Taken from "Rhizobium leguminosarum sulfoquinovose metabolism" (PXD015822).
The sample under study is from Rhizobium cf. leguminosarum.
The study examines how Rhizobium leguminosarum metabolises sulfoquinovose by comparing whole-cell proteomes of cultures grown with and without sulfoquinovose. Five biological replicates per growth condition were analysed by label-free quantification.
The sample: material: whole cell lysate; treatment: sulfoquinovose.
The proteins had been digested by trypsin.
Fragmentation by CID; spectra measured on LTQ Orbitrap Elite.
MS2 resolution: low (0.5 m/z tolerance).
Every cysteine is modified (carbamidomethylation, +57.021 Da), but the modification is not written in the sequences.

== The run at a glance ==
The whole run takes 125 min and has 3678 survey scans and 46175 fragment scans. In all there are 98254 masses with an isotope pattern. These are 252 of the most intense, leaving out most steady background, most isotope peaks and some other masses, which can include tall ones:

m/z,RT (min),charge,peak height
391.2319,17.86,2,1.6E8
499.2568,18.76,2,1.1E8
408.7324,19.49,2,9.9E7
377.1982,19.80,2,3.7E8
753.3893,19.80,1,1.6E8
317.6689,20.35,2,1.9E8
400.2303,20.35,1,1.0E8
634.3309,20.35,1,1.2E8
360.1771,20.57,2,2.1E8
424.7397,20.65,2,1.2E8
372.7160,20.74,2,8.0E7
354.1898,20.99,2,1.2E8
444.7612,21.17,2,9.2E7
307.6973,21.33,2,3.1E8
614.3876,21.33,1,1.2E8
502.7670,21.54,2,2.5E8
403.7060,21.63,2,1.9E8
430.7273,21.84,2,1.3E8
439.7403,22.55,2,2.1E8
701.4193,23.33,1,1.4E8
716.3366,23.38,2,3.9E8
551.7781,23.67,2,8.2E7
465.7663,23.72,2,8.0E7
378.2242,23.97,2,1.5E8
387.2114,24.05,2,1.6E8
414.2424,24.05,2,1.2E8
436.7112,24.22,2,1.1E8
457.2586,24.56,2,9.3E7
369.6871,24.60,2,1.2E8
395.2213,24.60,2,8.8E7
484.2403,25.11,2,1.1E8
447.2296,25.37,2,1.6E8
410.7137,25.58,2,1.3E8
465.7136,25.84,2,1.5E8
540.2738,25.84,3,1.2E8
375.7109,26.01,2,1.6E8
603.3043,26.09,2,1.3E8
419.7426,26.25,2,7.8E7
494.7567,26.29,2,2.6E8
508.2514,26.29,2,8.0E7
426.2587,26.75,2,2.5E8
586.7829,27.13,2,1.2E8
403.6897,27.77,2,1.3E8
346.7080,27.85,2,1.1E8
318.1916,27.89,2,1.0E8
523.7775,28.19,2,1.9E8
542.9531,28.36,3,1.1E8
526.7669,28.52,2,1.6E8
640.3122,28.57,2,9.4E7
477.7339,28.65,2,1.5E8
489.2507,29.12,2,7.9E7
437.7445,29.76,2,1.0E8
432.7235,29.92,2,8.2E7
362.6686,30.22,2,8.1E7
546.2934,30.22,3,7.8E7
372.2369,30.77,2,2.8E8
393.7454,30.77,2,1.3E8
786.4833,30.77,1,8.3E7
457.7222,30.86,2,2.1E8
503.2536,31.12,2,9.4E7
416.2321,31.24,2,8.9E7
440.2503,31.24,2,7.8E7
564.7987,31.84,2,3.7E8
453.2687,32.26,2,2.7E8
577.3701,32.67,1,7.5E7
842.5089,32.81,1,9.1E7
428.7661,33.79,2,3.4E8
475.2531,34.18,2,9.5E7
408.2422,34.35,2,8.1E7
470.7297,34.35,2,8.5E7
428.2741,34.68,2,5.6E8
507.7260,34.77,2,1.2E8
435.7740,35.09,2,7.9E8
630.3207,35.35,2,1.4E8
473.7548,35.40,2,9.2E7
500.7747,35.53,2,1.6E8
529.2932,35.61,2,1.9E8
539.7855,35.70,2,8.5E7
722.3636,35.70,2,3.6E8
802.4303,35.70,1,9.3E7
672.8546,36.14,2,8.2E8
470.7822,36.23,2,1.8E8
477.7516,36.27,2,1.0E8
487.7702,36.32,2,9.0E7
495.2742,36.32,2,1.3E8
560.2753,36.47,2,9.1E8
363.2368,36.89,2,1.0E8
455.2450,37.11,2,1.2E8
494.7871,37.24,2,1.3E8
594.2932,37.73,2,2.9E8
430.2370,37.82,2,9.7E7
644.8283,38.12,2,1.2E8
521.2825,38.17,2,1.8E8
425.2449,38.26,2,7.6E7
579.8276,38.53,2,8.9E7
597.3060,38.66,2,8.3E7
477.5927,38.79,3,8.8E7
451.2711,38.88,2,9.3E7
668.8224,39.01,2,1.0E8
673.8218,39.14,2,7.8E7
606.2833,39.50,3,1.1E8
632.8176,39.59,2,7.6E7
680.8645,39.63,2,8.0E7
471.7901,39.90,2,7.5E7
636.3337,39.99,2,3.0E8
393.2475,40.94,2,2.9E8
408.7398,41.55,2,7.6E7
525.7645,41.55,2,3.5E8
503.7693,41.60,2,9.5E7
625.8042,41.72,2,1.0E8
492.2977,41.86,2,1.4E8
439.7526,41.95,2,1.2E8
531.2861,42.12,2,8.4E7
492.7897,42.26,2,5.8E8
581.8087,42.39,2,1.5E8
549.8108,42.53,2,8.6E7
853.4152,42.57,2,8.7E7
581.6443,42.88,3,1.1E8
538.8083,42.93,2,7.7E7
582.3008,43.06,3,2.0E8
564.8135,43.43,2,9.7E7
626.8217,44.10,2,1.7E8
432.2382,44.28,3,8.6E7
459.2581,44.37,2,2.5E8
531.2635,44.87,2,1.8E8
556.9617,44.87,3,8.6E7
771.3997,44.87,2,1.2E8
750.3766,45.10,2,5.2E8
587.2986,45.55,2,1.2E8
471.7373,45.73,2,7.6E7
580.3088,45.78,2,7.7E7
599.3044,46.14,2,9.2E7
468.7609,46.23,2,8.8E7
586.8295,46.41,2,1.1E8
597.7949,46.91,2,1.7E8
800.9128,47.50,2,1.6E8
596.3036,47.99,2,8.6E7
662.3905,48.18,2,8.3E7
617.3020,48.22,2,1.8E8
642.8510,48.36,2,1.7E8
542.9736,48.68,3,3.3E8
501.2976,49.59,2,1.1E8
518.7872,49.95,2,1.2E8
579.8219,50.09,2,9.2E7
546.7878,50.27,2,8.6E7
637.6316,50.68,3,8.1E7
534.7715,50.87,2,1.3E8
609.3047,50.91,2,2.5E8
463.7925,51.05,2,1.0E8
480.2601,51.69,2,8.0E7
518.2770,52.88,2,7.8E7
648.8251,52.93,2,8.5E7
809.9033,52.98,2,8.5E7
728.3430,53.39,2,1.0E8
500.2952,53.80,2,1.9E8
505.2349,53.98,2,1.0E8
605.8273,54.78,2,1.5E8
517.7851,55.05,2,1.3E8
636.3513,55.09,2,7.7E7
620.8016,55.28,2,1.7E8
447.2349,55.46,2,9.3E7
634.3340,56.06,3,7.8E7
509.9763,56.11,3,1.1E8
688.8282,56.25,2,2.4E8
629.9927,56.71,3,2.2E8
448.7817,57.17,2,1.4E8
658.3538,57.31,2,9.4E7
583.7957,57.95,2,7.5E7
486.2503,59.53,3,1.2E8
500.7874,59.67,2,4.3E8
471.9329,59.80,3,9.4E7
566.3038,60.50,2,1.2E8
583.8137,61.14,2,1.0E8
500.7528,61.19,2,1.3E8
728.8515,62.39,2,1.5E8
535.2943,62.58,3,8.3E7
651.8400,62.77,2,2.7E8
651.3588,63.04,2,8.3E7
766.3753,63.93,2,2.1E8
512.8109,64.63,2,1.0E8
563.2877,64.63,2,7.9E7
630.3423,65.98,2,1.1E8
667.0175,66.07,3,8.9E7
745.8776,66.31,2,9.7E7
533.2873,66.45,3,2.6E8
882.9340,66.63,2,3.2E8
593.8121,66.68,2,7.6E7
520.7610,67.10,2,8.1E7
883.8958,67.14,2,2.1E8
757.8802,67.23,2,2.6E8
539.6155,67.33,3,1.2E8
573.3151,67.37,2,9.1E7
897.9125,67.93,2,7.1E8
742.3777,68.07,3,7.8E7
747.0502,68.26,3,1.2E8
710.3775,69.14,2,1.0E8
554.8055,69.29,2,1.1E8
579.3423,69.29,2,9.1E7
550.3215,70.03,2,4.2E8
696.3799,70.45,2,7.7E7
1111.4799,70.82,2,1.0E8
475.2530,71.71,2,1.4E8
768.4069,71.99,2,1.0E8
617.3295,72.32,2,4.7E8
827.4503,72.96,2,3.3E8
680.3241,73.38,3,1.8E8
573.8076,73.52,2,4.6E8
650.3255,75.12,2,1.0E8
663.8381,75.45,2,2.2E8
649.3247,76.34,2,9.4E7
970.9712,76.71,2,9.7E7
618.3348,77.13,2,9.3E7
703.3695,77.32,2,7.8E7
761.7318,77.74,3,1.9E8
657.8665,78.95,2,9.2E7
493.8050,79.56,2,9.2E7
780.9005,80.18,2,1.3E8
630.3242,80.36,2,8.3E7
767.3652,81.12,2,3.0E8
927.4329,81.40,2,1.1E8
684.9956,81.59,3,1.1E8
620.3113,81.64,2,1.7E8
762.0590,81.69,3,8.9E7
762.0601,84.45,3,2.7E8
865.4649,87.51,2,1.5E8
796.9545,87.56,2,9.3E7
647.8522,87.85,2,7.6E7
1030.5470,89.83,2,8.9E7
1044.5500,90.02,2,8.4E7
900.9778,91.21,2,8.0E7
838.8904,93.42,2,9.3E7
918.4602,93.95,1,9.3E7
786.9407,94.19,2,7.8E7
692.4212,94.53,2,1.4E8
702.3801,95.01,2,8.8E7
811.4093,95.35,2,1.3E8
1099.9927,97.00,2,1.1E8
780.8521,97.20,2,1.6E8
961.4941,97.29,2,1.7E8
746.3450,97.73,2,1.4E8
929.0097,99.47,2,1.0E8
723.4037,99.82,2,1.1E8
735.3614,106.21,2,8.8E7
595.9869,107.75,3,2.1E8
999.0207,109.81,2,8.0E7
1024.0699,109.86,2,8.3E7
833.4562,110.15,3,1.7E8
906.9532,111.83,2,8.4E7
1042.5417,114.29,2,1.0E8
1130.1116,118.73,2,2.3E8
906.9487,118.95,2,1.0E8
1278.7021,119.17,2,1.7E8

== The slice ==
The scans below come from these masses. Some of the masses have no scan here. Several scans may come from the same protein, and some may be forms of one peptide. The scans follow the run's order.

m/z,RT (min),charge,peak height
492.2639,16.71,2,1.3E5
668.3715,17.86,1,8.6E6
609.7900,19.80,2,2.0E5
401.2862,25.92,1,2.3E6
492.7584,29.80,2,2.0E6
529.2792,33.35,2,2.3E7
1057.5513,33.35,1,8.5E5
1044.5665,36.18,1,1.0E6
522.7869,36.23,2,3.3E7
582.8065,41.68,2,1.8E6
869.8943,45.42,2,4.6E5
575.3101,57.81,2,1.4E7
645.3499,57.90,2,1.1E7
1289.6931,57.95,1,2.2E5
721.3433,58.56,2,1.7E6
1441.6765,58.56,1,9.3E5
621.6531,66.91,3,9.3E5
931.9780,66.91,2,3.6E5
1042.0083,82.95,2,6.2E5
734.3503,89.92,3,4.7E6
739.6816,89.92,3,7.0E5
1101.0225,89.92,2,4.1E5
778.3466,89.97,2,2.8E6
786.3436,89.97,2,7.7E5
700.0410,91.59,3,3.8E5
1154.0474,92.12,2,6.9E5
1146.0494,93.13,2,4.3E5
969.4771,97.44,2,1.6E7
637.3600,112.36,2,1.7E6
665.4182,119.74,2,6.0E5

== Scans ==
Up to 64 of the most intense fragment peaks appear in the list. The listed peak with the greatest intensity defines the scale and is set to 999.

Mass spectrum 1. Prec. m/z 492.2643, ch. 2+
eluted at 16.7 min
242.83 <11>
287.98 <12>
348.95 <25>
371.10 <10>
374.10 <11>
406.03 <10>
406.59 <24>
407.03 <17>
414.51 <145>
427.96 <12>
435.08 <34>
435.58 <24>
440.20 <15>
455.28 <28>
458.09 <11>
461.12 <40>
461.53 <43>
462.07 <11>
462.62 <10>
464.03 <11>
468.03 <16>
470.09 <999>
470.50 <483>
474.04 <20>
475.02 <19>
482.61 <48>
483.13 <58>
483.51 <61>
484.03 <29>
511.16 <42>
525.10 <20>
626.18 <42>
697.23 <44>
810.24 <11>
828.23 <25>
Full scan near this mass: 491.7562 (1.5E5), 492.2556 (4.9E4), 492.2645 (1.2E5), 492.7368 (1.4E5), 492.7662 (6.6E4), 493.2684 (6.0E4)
Sequence: none found

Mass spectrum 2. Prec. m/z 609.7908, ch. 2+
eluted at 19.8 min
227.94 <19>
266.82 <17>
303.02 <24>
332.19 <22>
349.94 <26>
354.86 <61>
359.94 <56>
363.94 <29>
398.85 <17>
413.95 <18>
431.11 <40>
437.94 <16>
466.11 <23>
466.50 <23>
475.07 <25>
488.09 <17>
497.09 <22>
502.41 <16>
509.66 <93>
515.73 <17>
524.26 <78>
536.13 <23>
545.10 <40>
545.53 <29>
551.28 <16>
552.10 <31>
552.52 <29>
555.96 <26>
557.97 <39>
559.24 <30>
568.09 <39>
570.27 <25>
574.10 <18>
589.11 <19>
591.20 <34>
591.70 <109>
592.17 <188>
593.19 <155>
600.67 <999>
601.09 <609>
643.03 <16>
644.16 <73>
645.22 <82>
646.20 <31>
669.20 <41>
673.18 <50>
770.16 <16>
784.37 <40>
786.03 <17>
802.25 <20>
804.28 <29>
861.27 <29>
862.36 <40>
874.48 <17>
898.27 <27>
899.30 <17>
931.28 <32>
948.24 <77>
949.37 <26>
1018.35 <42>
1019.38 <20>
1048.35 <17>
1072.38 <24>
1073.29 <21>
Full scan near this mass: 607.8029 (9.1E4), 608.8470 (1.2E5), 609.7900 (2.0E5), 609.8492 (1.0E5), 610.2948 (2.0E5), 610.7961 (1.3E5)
Sequence: EASFDTHQGVK [almost certain, 99%]
Source protein: ATP-dependent helicase (HLI17_23295, A0A7Y2W7A2, Rhizobium laguerreae)
Annotation: 303.02 (y3); 431.11 (y4); 466.11 (y8^2); 509.66 (y9^2); 545.10 (y10^2); 568.09 (y5); 600.67 (precursor-18^2); 669.20 (y6); 784.37 (y7); 898.27 (b8-18); 931.28 (y8); 1018.35 (y9); 1019.38 (y9 13C)

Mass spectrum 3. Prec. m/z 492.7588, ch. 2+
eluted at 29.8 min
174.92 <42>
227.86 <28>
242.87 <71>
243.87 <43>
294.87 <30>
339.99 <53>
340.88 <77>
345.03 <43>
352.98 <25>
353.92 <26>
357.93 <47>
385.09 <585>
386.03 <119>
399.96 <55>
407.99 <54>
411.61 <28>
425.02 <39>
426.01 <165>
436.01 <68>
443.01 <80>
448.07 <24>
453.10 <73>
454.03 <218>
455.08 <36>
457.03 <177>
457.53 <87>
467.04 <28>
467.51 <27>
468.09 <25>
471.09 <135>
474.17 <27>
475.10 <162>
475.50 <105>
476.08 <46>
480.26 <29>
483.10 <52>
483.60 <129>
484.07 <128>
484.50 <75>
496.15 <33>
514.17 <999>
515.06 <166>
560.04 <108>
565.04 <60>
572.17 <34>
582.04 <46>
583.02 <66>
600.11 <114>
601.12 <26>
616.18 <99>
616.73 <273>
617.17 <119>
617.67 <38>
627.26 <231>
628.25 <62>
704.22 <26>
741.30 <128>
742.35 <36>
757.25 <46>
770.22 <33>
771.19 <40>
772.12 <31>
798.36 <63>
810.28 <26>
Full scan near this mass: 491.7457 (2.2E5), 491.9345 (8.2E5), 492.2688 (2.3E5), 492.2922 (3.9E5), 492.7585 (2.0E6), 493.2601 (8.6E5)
Sequence: AN[+0.9840]GNIEPLR [almost certain, 99%]
Source protein: DNA-directed RNA polymerase subunit beta (rpoB, B5ZYS7, Rhizobium leguminosarum)
Annotation: 174.92 (y1); 339.99 (b4-18); 357.93 (b4); 385.09 (y3); 386.03 (y3 13C); 453.10 (b5-18); 454.03 (b5-17); 455.08 (b5-17 13C); 457.03 (y8^2); 471.09 (b5); 483.60 (precursor-18^2); 496.15 (y4-18); 514.17 (y4); 515.06 (y4 13C); 572.17 (a6); 582.04 (b6-18); 600.11 (b6); 601.12 (b6 13C); 627.26 (y5); 628.25 (y5 13C); 741.30 (y6); 742.35 (y6 13C); 798.36 (y7); 810.28 (b8)

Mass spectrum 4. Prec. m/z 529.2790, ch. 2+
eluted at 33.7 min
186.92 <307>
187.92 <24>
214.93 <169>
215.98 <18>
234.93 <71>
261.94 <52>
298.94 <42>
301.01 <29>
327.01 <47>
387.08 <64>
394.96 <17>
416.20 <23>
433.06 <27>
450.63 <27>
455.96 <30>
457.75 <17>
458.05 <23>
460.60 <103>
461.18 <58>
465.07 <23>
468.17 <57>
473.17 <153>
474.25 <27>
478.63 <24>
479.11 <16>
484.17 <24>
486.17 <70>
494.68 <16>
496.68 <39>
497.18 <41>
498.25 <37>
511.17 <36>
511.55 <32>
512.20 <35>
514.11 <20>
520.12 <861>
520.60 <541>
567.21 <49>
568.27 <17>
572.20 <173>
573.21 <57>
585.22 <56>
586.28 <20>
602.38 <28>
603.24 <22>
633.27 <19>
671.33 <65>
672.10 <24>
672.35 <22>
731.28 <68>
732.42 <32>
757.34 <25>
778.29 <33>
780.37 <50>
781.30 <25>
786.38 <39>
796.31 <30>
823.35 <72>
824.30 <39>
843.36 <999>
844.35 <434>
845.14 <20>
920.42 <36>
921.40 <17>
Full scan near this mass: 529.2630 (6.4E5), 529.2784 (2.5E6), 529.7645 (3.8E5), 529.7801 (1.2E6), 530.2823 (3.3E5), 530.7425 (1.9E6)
Sequence: TIGDVVGDGPK [almost certain, 99%]
Source protein: DNA-directed RNA polymerase subunit beta (rpoB, B5ZYS7, Rhizobium leguminosarum)
Annotation: 186.92 (a2); 214.93 (b2); 301.01 (y3); 387.08 (b4); 416.20 (y4); 468.17 (b5-18); 473.17 (y5); 474.25 (y5 13C); 486.17 (b5); 520.12 (precursor-18^2); 567.21 (b6-18); 572.20 (y6); 573.21 (y6 13C); 585.22 (b6); 586.28 (b6 13C); 671.33 (y7); 757.34 (b8); 796.31 (b9-18); 843.36 (y9); 844.35 (y9 13C)

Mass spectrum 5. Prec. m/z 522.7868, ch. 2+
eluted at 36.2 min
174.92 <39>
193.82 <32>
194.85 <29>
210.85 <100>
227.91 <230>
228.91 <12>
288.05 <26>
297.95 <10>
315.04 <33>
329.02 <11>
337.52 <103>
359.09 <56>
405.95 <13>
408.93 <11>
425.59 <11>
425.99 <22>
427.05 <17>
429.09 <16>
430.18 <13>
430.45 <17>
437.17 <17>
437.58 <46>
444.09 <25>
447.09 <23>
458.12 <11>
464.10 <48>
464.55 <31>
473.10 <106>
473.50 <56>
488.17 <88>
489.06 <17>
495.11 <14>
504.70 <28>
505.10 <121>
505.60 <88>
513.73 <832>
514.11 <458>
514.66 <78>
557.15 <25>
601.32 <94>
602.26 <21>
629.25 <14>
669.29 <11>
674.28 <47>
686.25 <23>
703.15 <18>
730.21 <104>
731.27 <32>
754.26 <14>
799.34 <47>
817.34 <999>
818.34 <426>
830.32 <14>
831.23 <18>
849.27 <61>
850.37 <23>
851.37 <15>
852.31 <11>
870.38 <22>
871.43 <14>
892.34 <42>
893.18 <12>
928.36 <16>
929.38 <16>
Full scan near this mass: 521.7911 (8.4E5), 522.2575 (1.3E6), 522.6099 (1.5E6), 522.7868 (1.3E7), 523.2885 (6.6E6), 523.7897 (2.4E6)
Sequence: VQSELEALR [almost certain, 99%]
Source protein: DNA-directed RNA polymerase subunit beta (rpoB, B5ZYS7, Rhizobium leguminosarum)
Annotation: 174.92 (y1); 210.85 (b2-17); 227.91 (b2); 288.05 (y2); 315.04 (b3); 359.09 (y3); 425.99 (b4-18); 444.09 (b4); 473.10 (y8^2); 488.17 (y4); 489.06 (y4 13C); 513.73 (precursor-18^2); 557.15 (b5); 601.32 (y5); 602.26 (y5 13C); 686.25 (b6); 730.21 (y6); 731.27 (y6 13C); 799.34 (y7-18); 817.34 (y7); 818.34 (y7 13C); 870.38 (b8); 871.43 (b8 13C)

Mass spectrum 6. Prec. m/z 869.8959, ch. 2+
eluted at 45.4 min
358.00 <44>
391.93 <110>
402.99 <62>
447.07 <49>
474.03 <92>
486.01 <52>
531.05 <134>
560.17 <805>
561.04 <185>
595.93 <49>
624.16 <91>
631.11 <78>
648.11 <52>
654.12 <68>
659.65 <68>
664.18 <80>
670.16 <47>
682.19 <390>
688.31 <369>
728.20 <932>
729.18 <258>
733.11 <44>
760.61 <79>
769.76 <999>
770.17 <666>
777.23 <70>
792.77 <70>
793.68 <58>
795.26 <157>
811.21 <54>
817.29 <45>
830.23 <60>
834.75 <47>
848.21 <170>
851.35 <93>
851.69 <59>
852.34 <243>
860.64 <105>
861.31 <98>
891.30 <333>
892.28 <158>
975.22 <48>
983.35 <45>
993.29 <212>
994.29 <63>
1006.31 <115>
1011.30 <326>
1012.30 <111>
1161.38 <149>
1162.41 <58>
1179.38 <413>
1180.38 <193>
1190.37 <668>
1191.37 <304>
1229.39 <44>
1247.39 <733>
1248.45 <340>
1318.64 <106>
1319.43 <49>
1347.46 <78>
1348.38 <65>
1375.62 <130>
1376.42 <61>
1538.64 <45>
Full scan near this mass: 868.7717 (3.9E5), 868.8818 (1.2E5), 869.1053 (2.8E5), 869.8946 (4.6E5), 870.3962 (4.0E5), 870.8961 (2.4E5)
Sequence: SIYGAGPSDYPAPAGCR [almost certain, 99%]
Source protein: alpha-L-fucosidase (HLI17_02615, A0A7Y2W3N1, Rhizobium laguerreae)
Annotation: 391.93 (y3); 402.99 (b4-18); 474.03 (b5-18); 531.05 (b6-18); 560.17 (y5); 561.04 (y5 13C); 624.16 (y12^2); 631.11 (y6); 659.65 (y13^2); 688.31 (y14^2); 728.20 (y7); 729.18 (y7 13C); 733.11 (b8); 769.76 (y15^2); 817.29 (y16-18^2); 830.23 (b9-18); 848.21 (b9); 860.64 (precursor-18^2); 891.30 (y8); 892.28 (y8 13C); 983.35 (a10); 993.29 (b10-18); 1006.31 (y9); 1011.30 (b10); 1012.30 (b10 13C); 1161.38 (b12-18); 1179.38 (b12); 1180.38 (b12 13C); 1190.37 (y11); 1191.37 (y11 13C); 1229.39 (y12-18); 1247.39 (y12); 1248.45 (y12 13C); 1318.64 (y13); 1347.46 (b14); 1348.38 (b14 13C); 1375.62 (y14); 1376.42 (y14 13C); 1538.64 (y15)

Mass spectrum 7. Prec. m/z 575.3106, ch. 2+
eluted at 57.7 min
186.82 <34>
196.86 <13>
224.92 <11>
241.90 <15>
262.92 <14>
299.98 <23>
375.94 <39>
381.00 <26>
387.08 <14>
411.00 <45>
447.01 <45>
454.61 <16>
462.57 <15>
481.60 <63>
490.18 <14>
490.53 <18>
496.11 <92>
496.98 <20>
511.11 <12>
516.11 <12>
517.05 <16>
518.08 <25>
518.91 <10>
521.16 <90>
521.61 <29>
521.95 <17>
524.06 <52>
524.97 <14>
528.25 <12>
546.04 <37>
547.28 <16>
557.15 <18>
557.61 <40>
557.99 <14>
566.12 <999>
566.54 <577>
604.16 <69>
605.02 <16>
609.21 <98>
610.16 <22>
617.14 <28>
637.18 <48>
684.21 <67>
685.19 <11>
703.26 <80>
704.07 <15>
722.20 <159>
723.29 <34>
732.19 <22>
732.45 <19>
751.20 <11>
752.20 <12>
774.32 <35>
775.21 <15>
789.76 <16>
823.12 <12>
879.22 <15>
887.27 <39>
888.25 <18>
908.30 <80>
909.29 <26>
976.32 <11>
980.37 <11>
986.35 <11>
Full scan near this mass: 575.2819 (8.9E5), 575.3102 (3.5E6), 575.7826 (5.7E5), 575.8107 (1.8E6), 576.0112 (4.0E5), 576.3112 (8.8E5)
Sequence: QIGELIDAYK [highly likely, 85%]
Source protein: DNA-directed RNA polymerase subunit beta (rpoB, B5ZYS7, Rhizobium leguminosarum)
Annotation: 381.00 (y3); 411.00 (b4-17); 496.11 (y4); 496.98 (y4 13C); 524.06 (b5-17); 524.97 (b5-17 13C); 566.12 (precursor-18^2); 609.21 (y5); 610.16 (y5 13C); 637.18 (b6-17); 722.20 (y6); 723.29 (y6 13C); 908.30 (y8); 909.29 (y8 13C)

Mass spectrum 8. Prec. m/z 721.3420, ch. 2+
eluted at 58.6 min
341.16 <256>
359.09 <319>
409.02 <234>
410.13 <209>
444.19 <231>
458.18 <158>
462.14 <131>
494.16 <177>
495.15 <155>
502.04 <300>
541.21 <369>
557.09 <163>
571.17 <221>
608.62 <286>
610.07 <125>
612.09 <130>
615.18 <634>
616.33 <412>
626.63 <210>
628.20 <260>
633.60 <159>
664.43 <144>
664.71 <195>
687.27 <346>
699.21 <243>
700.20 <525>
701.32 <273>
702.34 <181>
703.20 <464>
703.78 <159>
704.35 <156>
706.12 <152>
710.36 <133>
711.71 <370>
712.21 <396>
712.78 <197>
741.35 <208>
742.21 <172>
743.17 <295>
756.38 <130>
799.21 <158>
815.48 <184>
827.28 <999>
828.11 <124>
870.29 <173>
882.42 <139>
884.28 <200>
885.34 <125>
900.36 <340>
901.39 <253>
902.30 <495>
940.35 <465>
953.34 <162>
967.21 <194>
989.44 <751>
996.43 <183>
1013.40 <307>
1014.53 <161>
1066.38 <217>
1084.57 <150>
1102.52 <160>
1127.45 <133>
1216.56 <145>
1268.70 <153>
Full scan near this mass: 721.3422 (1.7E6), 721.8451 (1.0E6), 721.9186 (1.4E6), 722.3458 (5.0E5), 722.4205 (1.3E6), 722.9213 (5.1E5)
Sequence: LDEAQAAQLPDAAE [almost certain, 99%]
Source protein: DNA-directed RNA polymerase subunit beta (rpoB, B5ZYS7, Rhizobium leguminosarum)
Annotation: 502.04 (y5); 557.09 (b5); 610.07 (b6-18); 615.18 (y6); 628.20 (b6); 699.21 (b7); 712.21 (precursor-18^2); 743.17 (y7); 827.28 (b8); 828.11 (b8 13C); 885.34 (y9); 940.35 (b9); 1013.40 (y10); 1014.53 (y10 13C); 1066.38 (y11-18)

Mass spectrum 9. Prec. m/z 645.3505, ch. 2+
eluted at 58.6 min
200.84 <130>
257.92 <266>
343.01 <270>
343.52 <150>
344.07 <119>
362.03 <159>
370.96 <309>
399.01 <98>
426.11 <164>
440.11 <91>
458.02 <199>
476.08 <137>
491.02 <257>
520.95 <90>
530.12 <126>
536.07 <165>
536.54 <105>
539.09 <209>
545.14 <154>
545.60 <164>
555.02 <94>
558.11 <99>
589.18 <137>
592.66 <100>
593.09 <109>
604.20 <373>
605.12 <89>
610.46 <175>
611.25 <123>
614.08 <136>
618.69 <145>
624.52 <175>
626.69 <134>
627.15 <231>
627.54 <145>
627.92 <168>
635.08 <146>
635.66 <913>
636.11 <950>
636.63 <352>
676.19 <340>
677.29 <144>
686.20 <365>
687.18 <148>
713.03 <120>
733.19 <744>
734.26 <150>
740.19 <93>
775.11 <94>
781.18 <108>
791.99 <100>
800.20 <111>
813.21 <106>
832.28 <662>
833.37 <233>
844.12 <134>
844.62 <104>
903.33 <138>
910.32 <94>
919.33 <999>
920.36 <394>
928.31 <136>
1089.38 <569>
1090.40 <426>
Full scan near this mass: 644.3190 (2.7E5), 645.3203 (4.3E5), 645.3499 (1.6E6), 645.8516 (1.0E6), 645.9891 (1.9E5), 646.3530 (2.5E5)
Sequence: SLGLSVELENTK [almost certain, 99%]
Source protein: DNA-directed RNA polymerase subunit beta (rpoB, B5ZYS7, Rhizobium leguminosarum)
Annotation: 200.84 (b2); 257.92 (b3); 343.01 (a4); 362.03 (y3); 370.96 (b4); 440.11 (b5-18); 458.02 (b5); 491.02 (y4); 539.09 (b6-18); 545.14 (y10^2); 604.20 (y5); 605.12 (y5 13C); 636.11 (precursor-18^2); 686.20 (b7); 687.18 (b7 13C); 733.19 (y6); 734.26 (y6 13C); 781.18 (b8-18); 832.28 (y7); 833.37 (y7 13C); 910.32 (b9-18); 919.33 (y8); 920.36 (y8 13C); 928.31 (b9); 1089.38 (y10); 1090.40 (y10 13C)

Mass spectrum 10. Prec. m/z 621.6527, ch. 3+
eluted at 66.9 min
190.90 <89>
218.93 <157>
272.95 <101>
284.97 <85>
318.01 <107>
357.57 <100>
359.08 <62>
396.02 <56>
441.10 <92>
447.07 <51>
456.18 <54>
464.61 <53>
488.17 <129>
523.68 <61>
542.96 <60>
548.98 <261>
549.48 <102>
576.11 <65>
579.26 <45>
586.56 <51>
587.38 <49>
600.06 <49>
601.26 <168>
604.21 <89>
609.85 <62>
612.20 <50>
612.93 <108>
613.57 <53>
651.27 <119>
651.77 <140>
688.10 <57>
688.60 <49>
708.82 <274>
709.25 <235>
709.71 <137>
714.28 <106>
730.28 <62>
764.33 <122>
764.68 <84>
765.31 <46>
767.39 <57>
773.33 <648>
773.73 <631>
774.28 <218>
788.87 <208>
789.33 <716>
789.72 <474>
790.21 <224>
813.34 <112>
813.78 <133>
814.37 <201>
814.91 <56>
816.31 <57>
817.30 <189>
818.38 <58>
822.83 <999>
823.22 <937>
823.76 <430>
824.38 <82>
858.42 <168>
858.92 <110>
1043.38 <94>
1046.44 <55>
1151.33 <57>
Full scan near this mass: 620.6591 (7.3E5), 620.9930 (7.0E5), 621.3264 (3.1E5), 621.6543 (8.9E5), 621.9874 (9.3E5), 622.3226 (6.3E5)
Relative to scan 5, the neutral mass is about 818.38 Da heavier. Recurring here: that scan's y3, y4, y5, y6 and y7. Moved by the same mass: scan 5's b2 to 1046.44 (b9 here).
Sequence: FAVEDEKVQSELEALR [almost certain, 99%]
Source protein: DNA-directed RNA polymerase subunit beta (rpoB, B5ZYS7, Rhizobium leguminosarum)
Annotation: 190.90 (a2); 218.93 (b2); 318.01 (b3); 359.08 (y3); 447.07 (b4); 488.17 (y4); 523.68 (b9^2); 548.98 (y14^3); 601.26 (y5); 651.77 (y11^2); 688.10 (b12^2); 708.82 (y12^2); 730.28 (y6); 764.33 (y13-18^2); 773.33 (y13^2); 788.87 (b14^2); 813.78 (y14-18^2); 817.30 (y7); 818.38 (y7 13C); 822.83 (y14^2); 858.42 (y15^2); 1046.44 (b9)

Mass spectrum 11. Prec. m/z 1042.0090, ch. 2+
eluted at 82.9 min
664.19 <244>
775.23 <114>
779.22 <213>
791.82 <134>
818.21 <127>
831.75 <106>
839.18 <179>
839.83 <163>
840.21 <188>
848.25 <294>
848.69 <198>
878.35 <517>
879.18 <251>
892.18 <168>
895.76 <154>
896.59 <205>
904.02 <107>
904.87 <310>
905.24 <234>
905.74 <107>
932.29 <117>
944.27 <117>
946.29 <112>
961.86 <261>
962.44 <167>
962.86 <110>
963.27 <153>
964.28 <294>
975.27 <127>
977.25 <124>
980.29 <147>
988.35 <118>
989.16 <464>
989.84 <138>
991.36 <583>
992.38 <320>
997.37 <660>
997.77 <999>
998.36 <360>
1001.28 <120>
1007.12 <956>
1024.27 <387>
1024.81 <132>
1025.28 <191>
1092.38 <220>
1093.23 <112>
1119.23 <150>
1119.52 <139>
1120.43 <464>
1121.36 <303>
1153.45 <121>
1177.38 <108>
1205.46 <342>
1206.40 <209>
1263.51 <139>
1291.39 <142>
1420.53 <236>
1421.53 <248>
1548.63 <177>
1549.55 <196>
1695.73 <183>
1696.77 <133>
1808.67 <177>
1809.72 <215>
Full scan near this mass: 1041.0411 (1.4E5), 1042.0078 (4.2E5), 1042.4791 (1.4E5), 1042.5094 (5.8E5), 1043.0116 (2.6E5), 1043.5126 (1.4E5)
Sequence: no peptide assigned

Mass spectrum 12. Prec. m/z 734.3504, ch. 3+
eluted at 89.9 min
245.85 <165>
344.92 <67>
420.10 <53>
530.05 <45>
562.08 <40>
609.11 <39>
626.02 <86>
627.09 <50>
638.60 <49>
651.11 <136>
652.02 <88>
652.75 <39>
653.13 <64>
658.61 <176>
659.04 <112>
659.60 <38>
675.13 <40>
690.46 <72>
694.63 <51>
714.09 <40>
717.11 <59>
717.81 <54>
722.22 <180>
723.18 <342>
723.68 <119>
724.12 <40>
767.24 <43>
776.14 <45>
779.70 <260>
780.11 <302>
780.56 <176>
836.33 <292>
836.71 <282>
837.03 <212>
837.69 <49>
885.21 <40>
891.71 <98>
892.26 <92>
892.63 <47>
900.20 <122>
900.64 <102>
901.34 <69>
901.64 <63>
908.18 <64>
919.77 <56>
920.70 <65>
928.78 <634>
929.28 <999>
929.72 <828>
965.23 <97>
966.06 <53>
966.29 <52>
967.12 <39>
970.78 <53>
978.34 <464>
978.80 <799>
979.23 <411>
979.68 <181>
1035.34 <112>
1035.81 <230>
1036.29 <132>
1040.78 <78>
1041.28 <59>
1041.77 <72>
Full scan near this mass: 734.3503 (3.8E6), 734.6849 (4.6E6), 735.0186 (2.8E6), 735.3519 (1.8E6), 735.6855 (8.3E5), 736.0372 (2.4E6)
Sequence: MNVGQILETHLGWACAGMGR [almost certain, 99%]
Source protein: DNA-directed RNA polymerase subunit beta (rpoB, B5ZYS7, Rhizobium leguminosarum)
Annotation: 245.85 (b2); 420.10 (y4); 530.05 (b5); 562.08 (b10^2); 651.11 (y6); 658.61 (y12^2); 722.22 (y7); 723.18 (y13^2); 780.11 (y14^2); 836.33 (y15^2); 885.21 (b8); 900.20 (y16^2); 908.18 (y8); 929.28 (y17^2); 965.23 (y9); 966.06 (y9 13C); 978.80 (y18^2); 1035.81 (y19^2)

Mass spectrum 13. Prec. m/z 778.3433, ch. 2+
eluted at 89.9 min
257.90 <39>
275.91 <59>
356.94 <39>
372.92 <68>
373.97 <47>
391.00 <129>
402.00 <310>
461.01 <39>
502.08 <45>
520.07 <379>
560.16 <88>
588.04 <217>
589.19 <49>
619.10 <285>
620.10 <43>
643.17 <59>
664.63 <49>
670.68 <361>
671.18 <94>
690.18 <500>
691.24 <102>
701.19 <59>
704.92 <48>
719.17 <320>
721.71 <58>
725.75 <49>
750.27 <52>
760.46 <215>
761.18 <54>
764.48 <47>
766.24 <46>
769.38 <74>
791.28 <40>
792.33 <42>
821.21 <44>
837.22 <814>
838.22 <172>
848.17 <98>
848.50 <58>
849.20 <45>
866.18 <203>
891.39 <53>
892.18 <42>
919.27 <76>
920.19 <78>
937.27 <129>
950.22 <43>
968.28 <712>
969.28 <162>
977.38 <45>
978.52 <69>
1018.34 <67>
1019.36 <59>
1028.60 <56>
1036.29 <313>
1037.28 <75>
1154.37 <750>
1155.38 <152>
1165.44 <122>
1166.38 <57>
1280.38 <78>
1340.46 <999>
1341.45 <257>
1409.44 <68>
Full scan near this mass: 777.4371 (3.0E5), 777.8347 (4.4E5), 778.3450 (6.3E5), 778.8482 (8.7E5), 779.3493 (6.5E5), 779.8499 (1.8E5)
Sequence: SQWWMFAVEDEK [almost certain, 99%]
Source protein: DNA-directed RNA polymerase subunit beta (rpoB, B5ZYS7, Rhizobium leguminosarum)
Annotation: 257.90 (y2-18); 275.91 (y2); 372.92 (y3-18); 391.00 (y3); 402.00 (b3); 502.08 (y4-18); 520.07 (y4); 560.16 (a4); 588.04 (b4); 589.19 (b4 13C); 619.10 (y5); 620.10 (y5 13C); 670.68 (y10^2); 690.18 (y6); 691.24 (y6 13C); 701.19 (b5-18); 719.17 (b5); 769.38 (precursor-18^2); 837.22 (y7); 838.22 (y7 13C); 848.17 (b6-18); 866.18 (b6); 919.27 (b7-18); 920.19 (b7-17); 937.27 (b7); 950.22 (y8-18); 968.28 (y8); 969.28 (y8 13C); 1018.34 (b8-18); 1036.29 (b8); 1037.28 (b8 13C); 1154.37 (y9); 1155.38 (y9 13C); 1165.44 (b9); 1166.38 (b9 13C); 1280.38 (b10); 1340.46 (y10); 1341.45 (y10 13C); 1409.44 (b11)

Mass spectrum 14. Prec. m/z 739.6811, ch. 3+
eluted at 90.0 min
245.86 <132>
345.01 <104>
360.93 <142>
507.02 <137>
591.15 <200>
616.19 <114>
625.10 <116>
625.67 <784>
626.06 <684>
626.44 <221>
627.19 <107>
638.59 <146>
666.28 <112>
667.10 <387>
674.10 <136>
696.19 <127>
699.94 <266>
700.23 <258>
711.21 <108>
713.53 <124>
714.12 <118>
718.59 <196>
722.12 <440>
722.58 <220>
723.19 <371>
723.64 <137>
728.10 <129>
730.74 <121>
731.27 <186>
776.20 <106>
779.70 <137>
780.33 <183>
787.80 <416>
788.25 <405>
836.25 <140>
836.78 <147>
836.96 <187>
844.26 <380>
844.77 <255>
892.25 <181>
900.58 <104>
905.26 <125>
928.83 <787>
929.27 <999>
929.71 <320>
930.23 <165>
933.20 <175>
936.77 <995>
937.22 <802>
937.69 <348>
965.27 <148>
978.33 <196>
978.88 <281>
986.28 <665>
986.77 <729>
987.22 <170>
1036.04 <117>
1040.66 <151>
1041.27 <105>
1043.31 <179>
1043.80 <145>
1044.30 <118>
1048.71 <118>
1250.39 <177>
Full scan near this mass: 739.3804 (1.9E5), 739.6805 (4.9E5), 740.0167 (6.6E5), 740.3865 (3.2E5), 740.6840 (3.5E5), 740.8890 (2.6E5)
Relative to scan 12, this peptide measures about 15.99 Da heavier. Shared peaks include scan 12's b2. Shifted by that mass, divided by the ion's charge: that scan's y6 to 667.10, y14^2 to 787.80, y15^2 to 844.26, y17^2 to 936.77, y18^2 to 986.77.
Sequence: MNVGQILETHLGWACAGM[+15.9949]GR [highly likely, 85%]
Source protein: DNA-directed RNA polymerase subunit beta (rpoB, B5ZYS7, Rhizobium leguminosarum)
Annotation: 245.86 (b2); 345.01 (b3); 507.02 (y5); 616.19 (y11^2); 625.10 (b6-18 or y17^3); 667.10 (y6); 696.19 (y19^3); 731.27 (y13^2 or b13-18^2); 776.20 (b14^2); 787.80 (y14^2); 844.26 (y15^2); 936.77 (y17^2); 986.77 (y18^2); 1043.31 (y19^2)

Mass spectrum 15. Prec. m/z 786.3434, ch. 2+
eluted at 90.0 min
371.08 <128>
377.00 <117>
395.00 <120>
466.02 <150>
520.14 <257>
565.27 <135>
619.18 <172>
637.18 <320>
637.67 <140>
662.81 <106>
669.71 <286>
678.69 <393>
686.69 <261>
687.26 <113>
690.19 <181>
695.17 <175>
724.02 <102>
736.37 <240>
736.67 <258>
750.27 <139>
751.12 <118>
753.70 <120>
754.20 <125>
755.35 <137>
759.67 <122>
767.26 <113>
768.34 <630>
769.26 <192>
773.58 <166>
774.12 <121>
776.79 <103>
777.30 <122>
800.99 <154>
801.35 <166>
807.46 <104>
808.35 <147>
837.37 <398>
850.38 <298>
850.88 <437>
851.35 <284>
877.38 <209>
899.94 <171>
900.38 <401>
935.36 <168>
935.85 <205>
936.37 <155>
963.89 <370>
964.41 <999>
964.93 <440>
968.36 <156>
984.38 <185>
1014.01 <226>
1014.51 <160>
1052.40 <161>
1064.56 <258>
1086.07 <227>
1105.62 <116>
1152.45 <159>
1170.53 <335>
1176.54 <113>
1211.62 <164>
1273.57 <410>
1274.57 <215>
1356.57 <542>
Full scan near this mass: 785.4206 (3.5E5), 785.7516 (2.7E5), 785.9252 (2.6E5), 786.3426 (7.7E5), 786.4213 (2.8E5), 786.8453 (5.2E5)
Compared with scan 13, this peptide measures about 16.00 Da heavier. The peaks in common include that scan's y4, y5, y6 and y7. Shifted by that mass, divided by the ion's charge: that scan's b8 to 1052.40, y8 to 984.38, y9 to 1170.53, y10 to 1356.57, y10^2 to 678.69.
Sequence: SQWWM[+15.9949]FAVEDEK [almost certain, 99%]
Source protein: DNA-directed RNA polymerase subunit beta (rpoB, B5ZYS7, Rhizobium leguminosarum)
Annotation: 520.14 (y4); 619.18 (y5); 678.69 (y10^2); 690.19 (y6); 777.30 (precursor-18^2); 837.37 (y7); 935.36 (b7-18); 984.38 (y8); 1052.40 (b8); 1152.45 (y9-18); 1170.53 (y9); 1356.57 (y10)

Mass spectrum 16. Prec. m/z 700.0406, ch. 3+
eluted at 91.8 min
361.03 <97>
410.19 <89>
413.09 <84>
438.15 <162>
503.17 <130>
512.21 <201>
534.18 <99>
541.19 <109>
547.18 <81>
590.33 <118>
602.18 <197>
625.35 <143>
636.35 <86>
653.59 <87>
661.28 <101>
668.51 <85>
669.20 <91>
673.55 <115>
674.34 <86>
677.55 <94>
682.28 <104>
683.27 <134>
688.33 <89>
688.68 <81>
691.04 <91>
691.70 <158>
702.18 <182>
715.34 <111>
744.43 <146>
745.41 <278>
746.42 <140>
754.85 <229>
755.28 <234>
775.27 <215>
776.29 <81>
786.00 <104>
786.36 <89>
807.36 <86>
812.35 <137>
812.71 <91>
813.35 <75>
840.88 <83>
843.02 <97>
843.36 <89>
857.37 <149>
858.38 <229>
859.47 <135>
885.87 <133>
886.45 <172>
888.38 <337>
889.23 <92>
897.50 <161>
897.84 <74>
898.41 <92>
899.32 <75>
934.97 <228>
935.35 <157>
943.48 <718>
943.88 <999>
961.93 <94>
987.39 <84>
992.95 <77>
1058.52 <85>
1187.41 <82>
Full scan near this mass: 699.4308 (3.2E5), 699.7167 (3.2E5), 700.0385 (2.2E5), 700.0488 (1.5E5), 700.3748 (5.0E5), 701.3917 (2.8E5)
Sequence: unidentified

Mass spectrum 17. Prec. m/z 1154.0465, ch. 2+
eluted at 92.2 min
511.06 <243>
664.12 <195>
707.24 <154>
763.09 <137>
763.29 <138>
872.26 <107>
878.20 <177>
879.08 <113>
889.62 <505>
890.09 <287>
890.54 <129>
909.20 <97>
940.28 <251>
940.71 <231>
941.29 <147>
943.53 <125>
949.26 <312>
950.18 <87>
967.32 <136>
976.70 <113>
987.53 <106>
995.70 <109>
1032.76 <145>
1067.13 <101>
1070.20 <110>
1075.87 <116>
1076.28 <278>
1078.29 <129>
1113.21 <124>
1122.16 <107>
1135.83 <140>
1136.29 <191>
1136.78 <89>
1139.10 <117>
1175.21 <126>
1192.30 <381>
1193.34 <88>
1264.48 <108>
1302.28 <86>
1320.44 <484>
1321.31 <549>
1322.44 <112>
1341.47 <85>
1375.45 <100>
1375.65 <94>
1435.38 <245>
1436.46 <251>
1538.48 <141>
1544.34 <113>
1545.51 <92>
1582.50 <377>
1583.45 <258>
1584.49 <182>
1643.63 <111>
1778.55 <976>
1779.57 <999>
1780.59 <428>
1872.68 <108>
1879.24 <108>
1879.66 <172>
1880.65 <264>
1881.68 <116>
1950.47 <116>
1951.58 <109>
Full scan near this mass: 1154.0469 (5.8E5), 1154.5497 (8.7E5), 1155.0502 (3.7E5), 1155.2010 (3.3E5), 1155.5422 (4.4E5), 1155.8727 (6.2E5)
Sequence: GVSIATPVFDGANEADVNDM[+15.9949]LR [almost certain, 99%]
Source protein: DNA-directed RNA polymerase subunit beta (rpoB, B5ZYS7, Rhizobium leguminosarum)
Annotation: 511.06 (b6-18); 664.12 (y5); 707.24 (b8-18); 763.29 (y6); 872.26 (b9); 878.20 (y7); 879.08 (y7 13C); 889.62 (y16^2); 940.28 (y17^2); 949.26 (y8); 950.18 (y8 13C); 1075.87 (y20^2); 1078.29 (y9); 1192.30 (y10); 1193.34 (y10 13C); 1320.44 (y12); 1341.47 (b14-17); 1435.38 (y13); 1436.46 (y13 13C); 1582.50 (y14); 1583.45 (y14 13C); 1643.63 (b17); 1778.55 (y16); 1779.57 (y16 13C); 1872.68 (b19); 1879.66 (y17)

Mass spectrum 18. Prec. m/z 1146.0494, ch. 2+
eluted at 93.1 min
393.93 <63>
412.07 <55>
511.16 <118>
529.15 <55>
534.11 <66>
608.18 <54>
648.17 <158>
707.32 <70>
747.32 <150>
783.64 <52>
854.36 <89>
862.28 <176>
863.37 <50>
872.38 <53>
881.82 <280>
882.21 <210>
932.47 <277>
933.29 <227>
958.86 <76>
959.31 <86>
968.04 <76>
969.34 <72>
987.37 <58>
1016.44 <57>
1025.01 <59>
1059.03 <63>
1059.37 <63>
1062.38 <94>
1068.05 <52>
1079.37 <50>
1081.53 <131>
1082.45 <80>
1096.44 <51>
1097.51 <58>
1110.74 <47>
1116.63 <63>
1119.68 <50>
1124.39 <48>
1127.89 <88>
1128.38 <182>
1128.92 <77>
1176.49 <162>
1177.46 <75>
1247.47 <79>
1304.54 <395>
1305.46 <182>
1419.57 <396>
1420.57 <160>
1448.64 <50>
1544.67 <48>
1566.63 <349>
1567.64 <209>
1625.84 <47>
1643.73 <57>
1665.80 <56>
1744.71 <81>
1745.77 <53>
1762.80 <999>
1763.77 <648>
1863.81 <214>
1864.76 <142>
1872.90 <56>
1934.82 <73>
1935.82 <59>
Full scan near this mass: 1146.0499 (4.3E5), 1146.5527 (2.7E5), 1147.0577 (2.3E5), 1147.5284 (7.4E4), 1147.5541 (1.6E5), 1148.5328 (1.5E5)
Compared with scan 17, this peptide measures about 15.99 Da lighter. Recurring here: scan 17's b9, b17 and b19. Moved by the same mass: scan 17's y5 to 648.17, y6 to 747.32, y7 to 862.28, y9 to 1062.38, y10 to 1176.49.
Sequence: GVSIATPVFDGANEADVNDMLR [almost certain, 99%]
Source protein: DNA-directed RNA polymerase subunit beta (rpoB, B5ZYS7, Rhizobium leguminosarum)
Annotation: 511.16 (b6-18); 529.15 (b6); 534.11 (y4); 608.18 (b7-18); 648.17 (y5); 707.32 (b8-18); 747.32 (y6); 854.36 (b9-18); 862.28 (y7); 863.37 (y7 13C); 872.38 (b9); 881.82 (y16^2); 932.47 (y17^2); 958.86 (y18-18^2); 968.04 (y18^2); 969.34 (b10-18); 987.37 (b10); 1062.38 (y9); 1068.05 (y20^2); 1097.51 (b12-18); 1176.49 (y10); 1177.46 (y10 13C); 1247.47 (y11); 1304.54 (y12); 1305.46 (y12 13C); 1419.57 (y13); 1420.57 (y13 13C); 1544.67 (b16); 1566.63 (y14); 1567.64 (y14 13C); 1625.84 (b17-18); 1643.73 (b17); 1665.80 (y15); 1744.71 (y16-18); 1762.80 (y16); 1763.77 (y16 13C); 1863.81 (y17); 1864.76 (y17 13C); 1872.90 (b19); 1934.82 (y18); 1935.82 (y18 13C)

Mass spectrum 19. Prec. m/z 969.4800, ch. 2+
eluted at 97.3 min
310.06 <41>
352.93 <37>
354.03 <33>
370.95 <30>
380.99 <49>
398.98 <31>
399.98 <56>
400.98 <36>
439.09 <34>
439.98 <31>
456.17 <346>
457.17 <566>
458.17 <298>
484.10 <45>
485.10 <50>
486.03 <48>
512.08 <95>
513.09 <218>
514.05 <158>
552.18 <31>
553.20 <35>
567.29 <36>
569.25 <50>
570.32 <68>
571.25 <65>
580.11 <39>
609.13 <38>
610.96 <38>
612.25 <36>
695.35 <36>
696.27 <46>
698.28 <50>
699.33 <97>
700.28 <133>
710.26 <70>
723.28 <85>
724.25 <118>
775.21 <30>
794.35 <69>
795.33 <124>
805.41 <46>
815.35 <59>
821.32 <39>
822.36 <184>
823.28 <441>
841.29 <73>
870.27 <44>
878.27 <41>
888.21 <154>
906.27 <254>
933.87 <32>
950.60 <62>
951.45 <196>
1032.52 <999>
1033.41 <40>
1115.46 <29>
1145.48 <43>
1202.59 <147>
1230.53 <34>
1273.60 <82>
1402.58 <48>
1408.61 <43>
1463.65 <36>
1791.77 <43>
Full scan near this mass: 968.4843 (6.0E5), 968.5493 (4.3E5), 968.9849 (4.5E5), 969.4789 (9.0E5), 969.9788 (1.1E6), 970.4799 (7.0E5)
Sequence: GDDTFEAGIPESFNVLVK [highly likely, 90%]
Source protein: DNA-directed RNA polymerase subunit beta (rpoB, B5ZYS7, Rhizobium leguminosarum)
Annotation: 370.95 (b4-18); 775.21 (b8-18); 878.27 (a9); 888.21 (b9-18); 906.27 (b9); 1032.52 (y9); 1033.41 (y9 13C); 1145.48 (y10); 1202.59 (y11); 1273.60 (y12); 1402.58 (y13); 1463.65 (b14-17); 1791.77 (b17)

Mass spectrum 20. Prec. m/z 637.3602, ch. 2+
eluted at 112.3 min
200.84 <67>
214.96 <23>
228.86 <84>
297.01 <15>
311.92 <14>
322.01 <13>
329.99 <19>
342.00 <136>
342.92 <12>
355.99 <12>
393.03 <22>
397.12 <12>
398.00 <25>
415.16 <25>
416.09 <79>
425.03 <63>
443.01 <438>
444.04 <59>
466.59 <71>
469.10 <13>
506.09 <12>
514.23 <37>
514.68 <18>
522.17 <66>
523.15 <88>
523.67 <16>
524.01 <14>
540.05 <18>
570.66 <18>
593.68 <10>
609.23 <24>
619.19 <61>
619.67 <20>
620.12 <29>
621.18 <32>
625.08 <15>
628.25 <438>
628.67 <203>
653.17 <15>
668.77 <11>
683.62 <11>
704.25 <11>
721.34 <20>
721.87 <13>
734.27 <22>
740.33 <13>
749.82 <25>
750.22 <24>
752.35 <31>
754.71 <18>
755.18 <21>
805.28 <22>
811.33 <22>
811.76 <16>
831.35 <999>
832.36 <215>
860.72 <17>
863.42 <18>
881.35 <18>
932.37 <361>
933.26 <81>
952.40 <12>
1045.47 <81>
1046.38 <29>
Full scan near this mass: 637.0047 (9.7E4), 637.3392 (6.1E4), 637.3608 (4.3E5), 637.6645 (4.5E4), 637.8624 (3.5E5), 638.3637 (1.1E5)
Sequence: DLLTPLVEAFR [almost certain, 99%]
Source protein: alpha-L-fucosidase (HLI17_02615, A0A7Y2W3N1, Rhizobium laguerreae)
Annotation: 200.84 (a2); 228.86 (b2); 342.00 (b3); 393.03 (y3); 415.16 (a4); 416.09 (y7^2); 425.03 (b4-18); 443.01 (b4); 444.04 (b4 13C); 466.59 (y8^2); 514.23 (y9-18^2); 523.15 (y9^2 or b5-17); 621.18 (y5); 628.25 (precursor-18^2); 752.35 (b7); 831.35 (y7); 832.36 (y7 13C); 932.37 (y8); 933.26 (y8 13C); 1045.47 (y9); 1046.38 (y9 13C)

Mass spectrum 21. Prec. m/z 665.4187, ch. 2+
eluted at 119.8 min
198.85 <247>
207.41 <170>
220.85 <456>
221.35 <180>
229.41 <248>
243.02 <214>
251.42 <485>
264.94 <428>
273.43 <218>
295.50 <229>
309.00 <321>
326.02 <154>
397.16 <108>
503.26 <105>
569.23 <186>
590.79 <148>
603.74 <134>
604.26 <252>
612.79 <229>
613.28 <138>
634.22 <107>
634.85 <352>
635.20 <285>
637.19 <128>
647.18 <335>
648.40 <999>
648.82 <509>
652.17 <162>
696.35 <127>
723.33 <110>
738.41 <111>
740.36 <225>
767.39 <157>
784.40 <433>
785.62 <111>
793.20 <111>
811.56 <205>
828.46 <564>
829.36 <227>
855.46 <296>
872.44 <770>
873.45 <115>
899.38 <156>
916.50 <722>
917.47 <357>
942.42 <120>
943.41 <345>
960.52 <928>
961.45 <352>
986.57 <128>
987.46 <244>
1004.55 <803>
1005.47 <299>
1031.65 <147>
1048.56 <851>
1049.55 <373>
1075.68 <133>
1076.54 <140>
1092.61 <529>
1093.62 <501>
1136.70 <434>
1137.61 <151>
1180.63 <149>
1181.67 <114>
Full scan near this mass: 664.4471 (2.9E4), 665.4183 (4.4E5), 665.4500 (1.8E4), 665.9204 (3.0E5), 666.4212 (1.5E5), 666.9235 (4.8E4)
Sequence: unknown

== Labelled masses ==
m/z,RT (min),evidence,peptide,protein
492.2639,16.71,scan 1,unassigned,-
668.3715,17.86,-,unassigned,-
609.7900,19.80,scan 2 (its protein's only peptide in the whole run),EASFDTHQGVK,ATP-dependent helicase (A0A7Y2W7A2) (rests on one peptide)
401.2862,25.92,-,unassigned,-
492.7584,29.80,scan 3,AN[+0.9840]GNIEPLR,rpoB
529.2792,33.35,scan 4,TIGDVVGDGPK,rpoB
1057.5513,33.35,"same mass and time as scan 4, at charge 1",TIGDVVGDGPK,rpoB
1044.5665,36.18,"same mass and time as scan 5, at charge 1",VQSELEALR,rpoB
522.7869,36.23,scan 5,VQSELEALR,rpoB
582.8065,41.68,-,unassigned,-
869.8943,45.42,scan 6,SIYGAGPSDYPAPAGCR,alpha-L-fucosidase (A0A7Y2W3N1)
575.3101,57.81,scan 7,QIGELIDAYK,rpoB
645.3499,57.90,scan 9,SLGLSVELENTK,rpoB
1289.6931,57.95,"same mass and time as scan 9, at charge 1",SLGLSVELENTK,rpoB
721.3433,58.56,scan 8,LDEAQAAQLPDAAE,rpoB
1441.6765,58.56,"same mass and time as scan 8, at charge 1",LDEAQAAQLPDAAE,rpoB
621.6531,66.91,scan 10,FAVEDEKVQSELEALR,rpoB
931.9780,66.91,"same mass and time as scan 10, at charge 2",FAVEDEKVQSELEALR,rpoB
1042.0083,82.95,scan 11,unassigned,-
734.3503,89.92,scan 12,MNVGQILETHLGWACAGMGR,rpoB
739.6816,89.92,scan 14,MNVGQILETHLGWACAGM[+15.9949]GR,rpoB
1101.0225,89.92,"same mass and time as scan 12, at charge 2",MNVGQILETHLGWACAGMGR,rpoB
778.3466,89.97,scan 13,SQWWMFAVEDEK,rpoB
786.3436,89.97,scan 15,SQWWM[+15.9949]FAVEDEK,rpoB
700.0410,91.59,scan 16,unassigned,-
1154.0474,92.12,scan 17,GVSIATPVFDGANEADVNDM[+15.9949]LR,rpoB
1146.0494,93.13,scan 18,GVSIATPVFDGANEADVNDMLR,rpoB
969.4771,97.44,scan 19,GDDTFEAGIPESFNVLVK,rpoB
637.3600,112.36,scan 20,DLLTPLVEAFR,alpha-L-fucosidase (A0A7Y2W3N1)
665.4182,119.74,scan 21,unassigned,-

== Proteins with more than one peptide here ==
- Scans 3, 4, 5, 7, 8, 9, 10, 12, 13, 14, 15, 17, 18 and 19: 11 peptides of DNA-directed RNA polymerase subunit beta (rpoB, B5ZYS7, Rhizobium leguminosarum). These scans cover residues 1017-1037, 1129-1167, 1169-1179, 1201-1222, 1333-1350 and 1354-1379 of its 1379 residues.
- Scans 6 and 20: 2 peptides of alpha-L-fucosidase (HLI17_02615, A0A7Y2W3N1, Rhizobium laguerreae). These scans cover residues 115-125 and 339-355 of its 440 residues.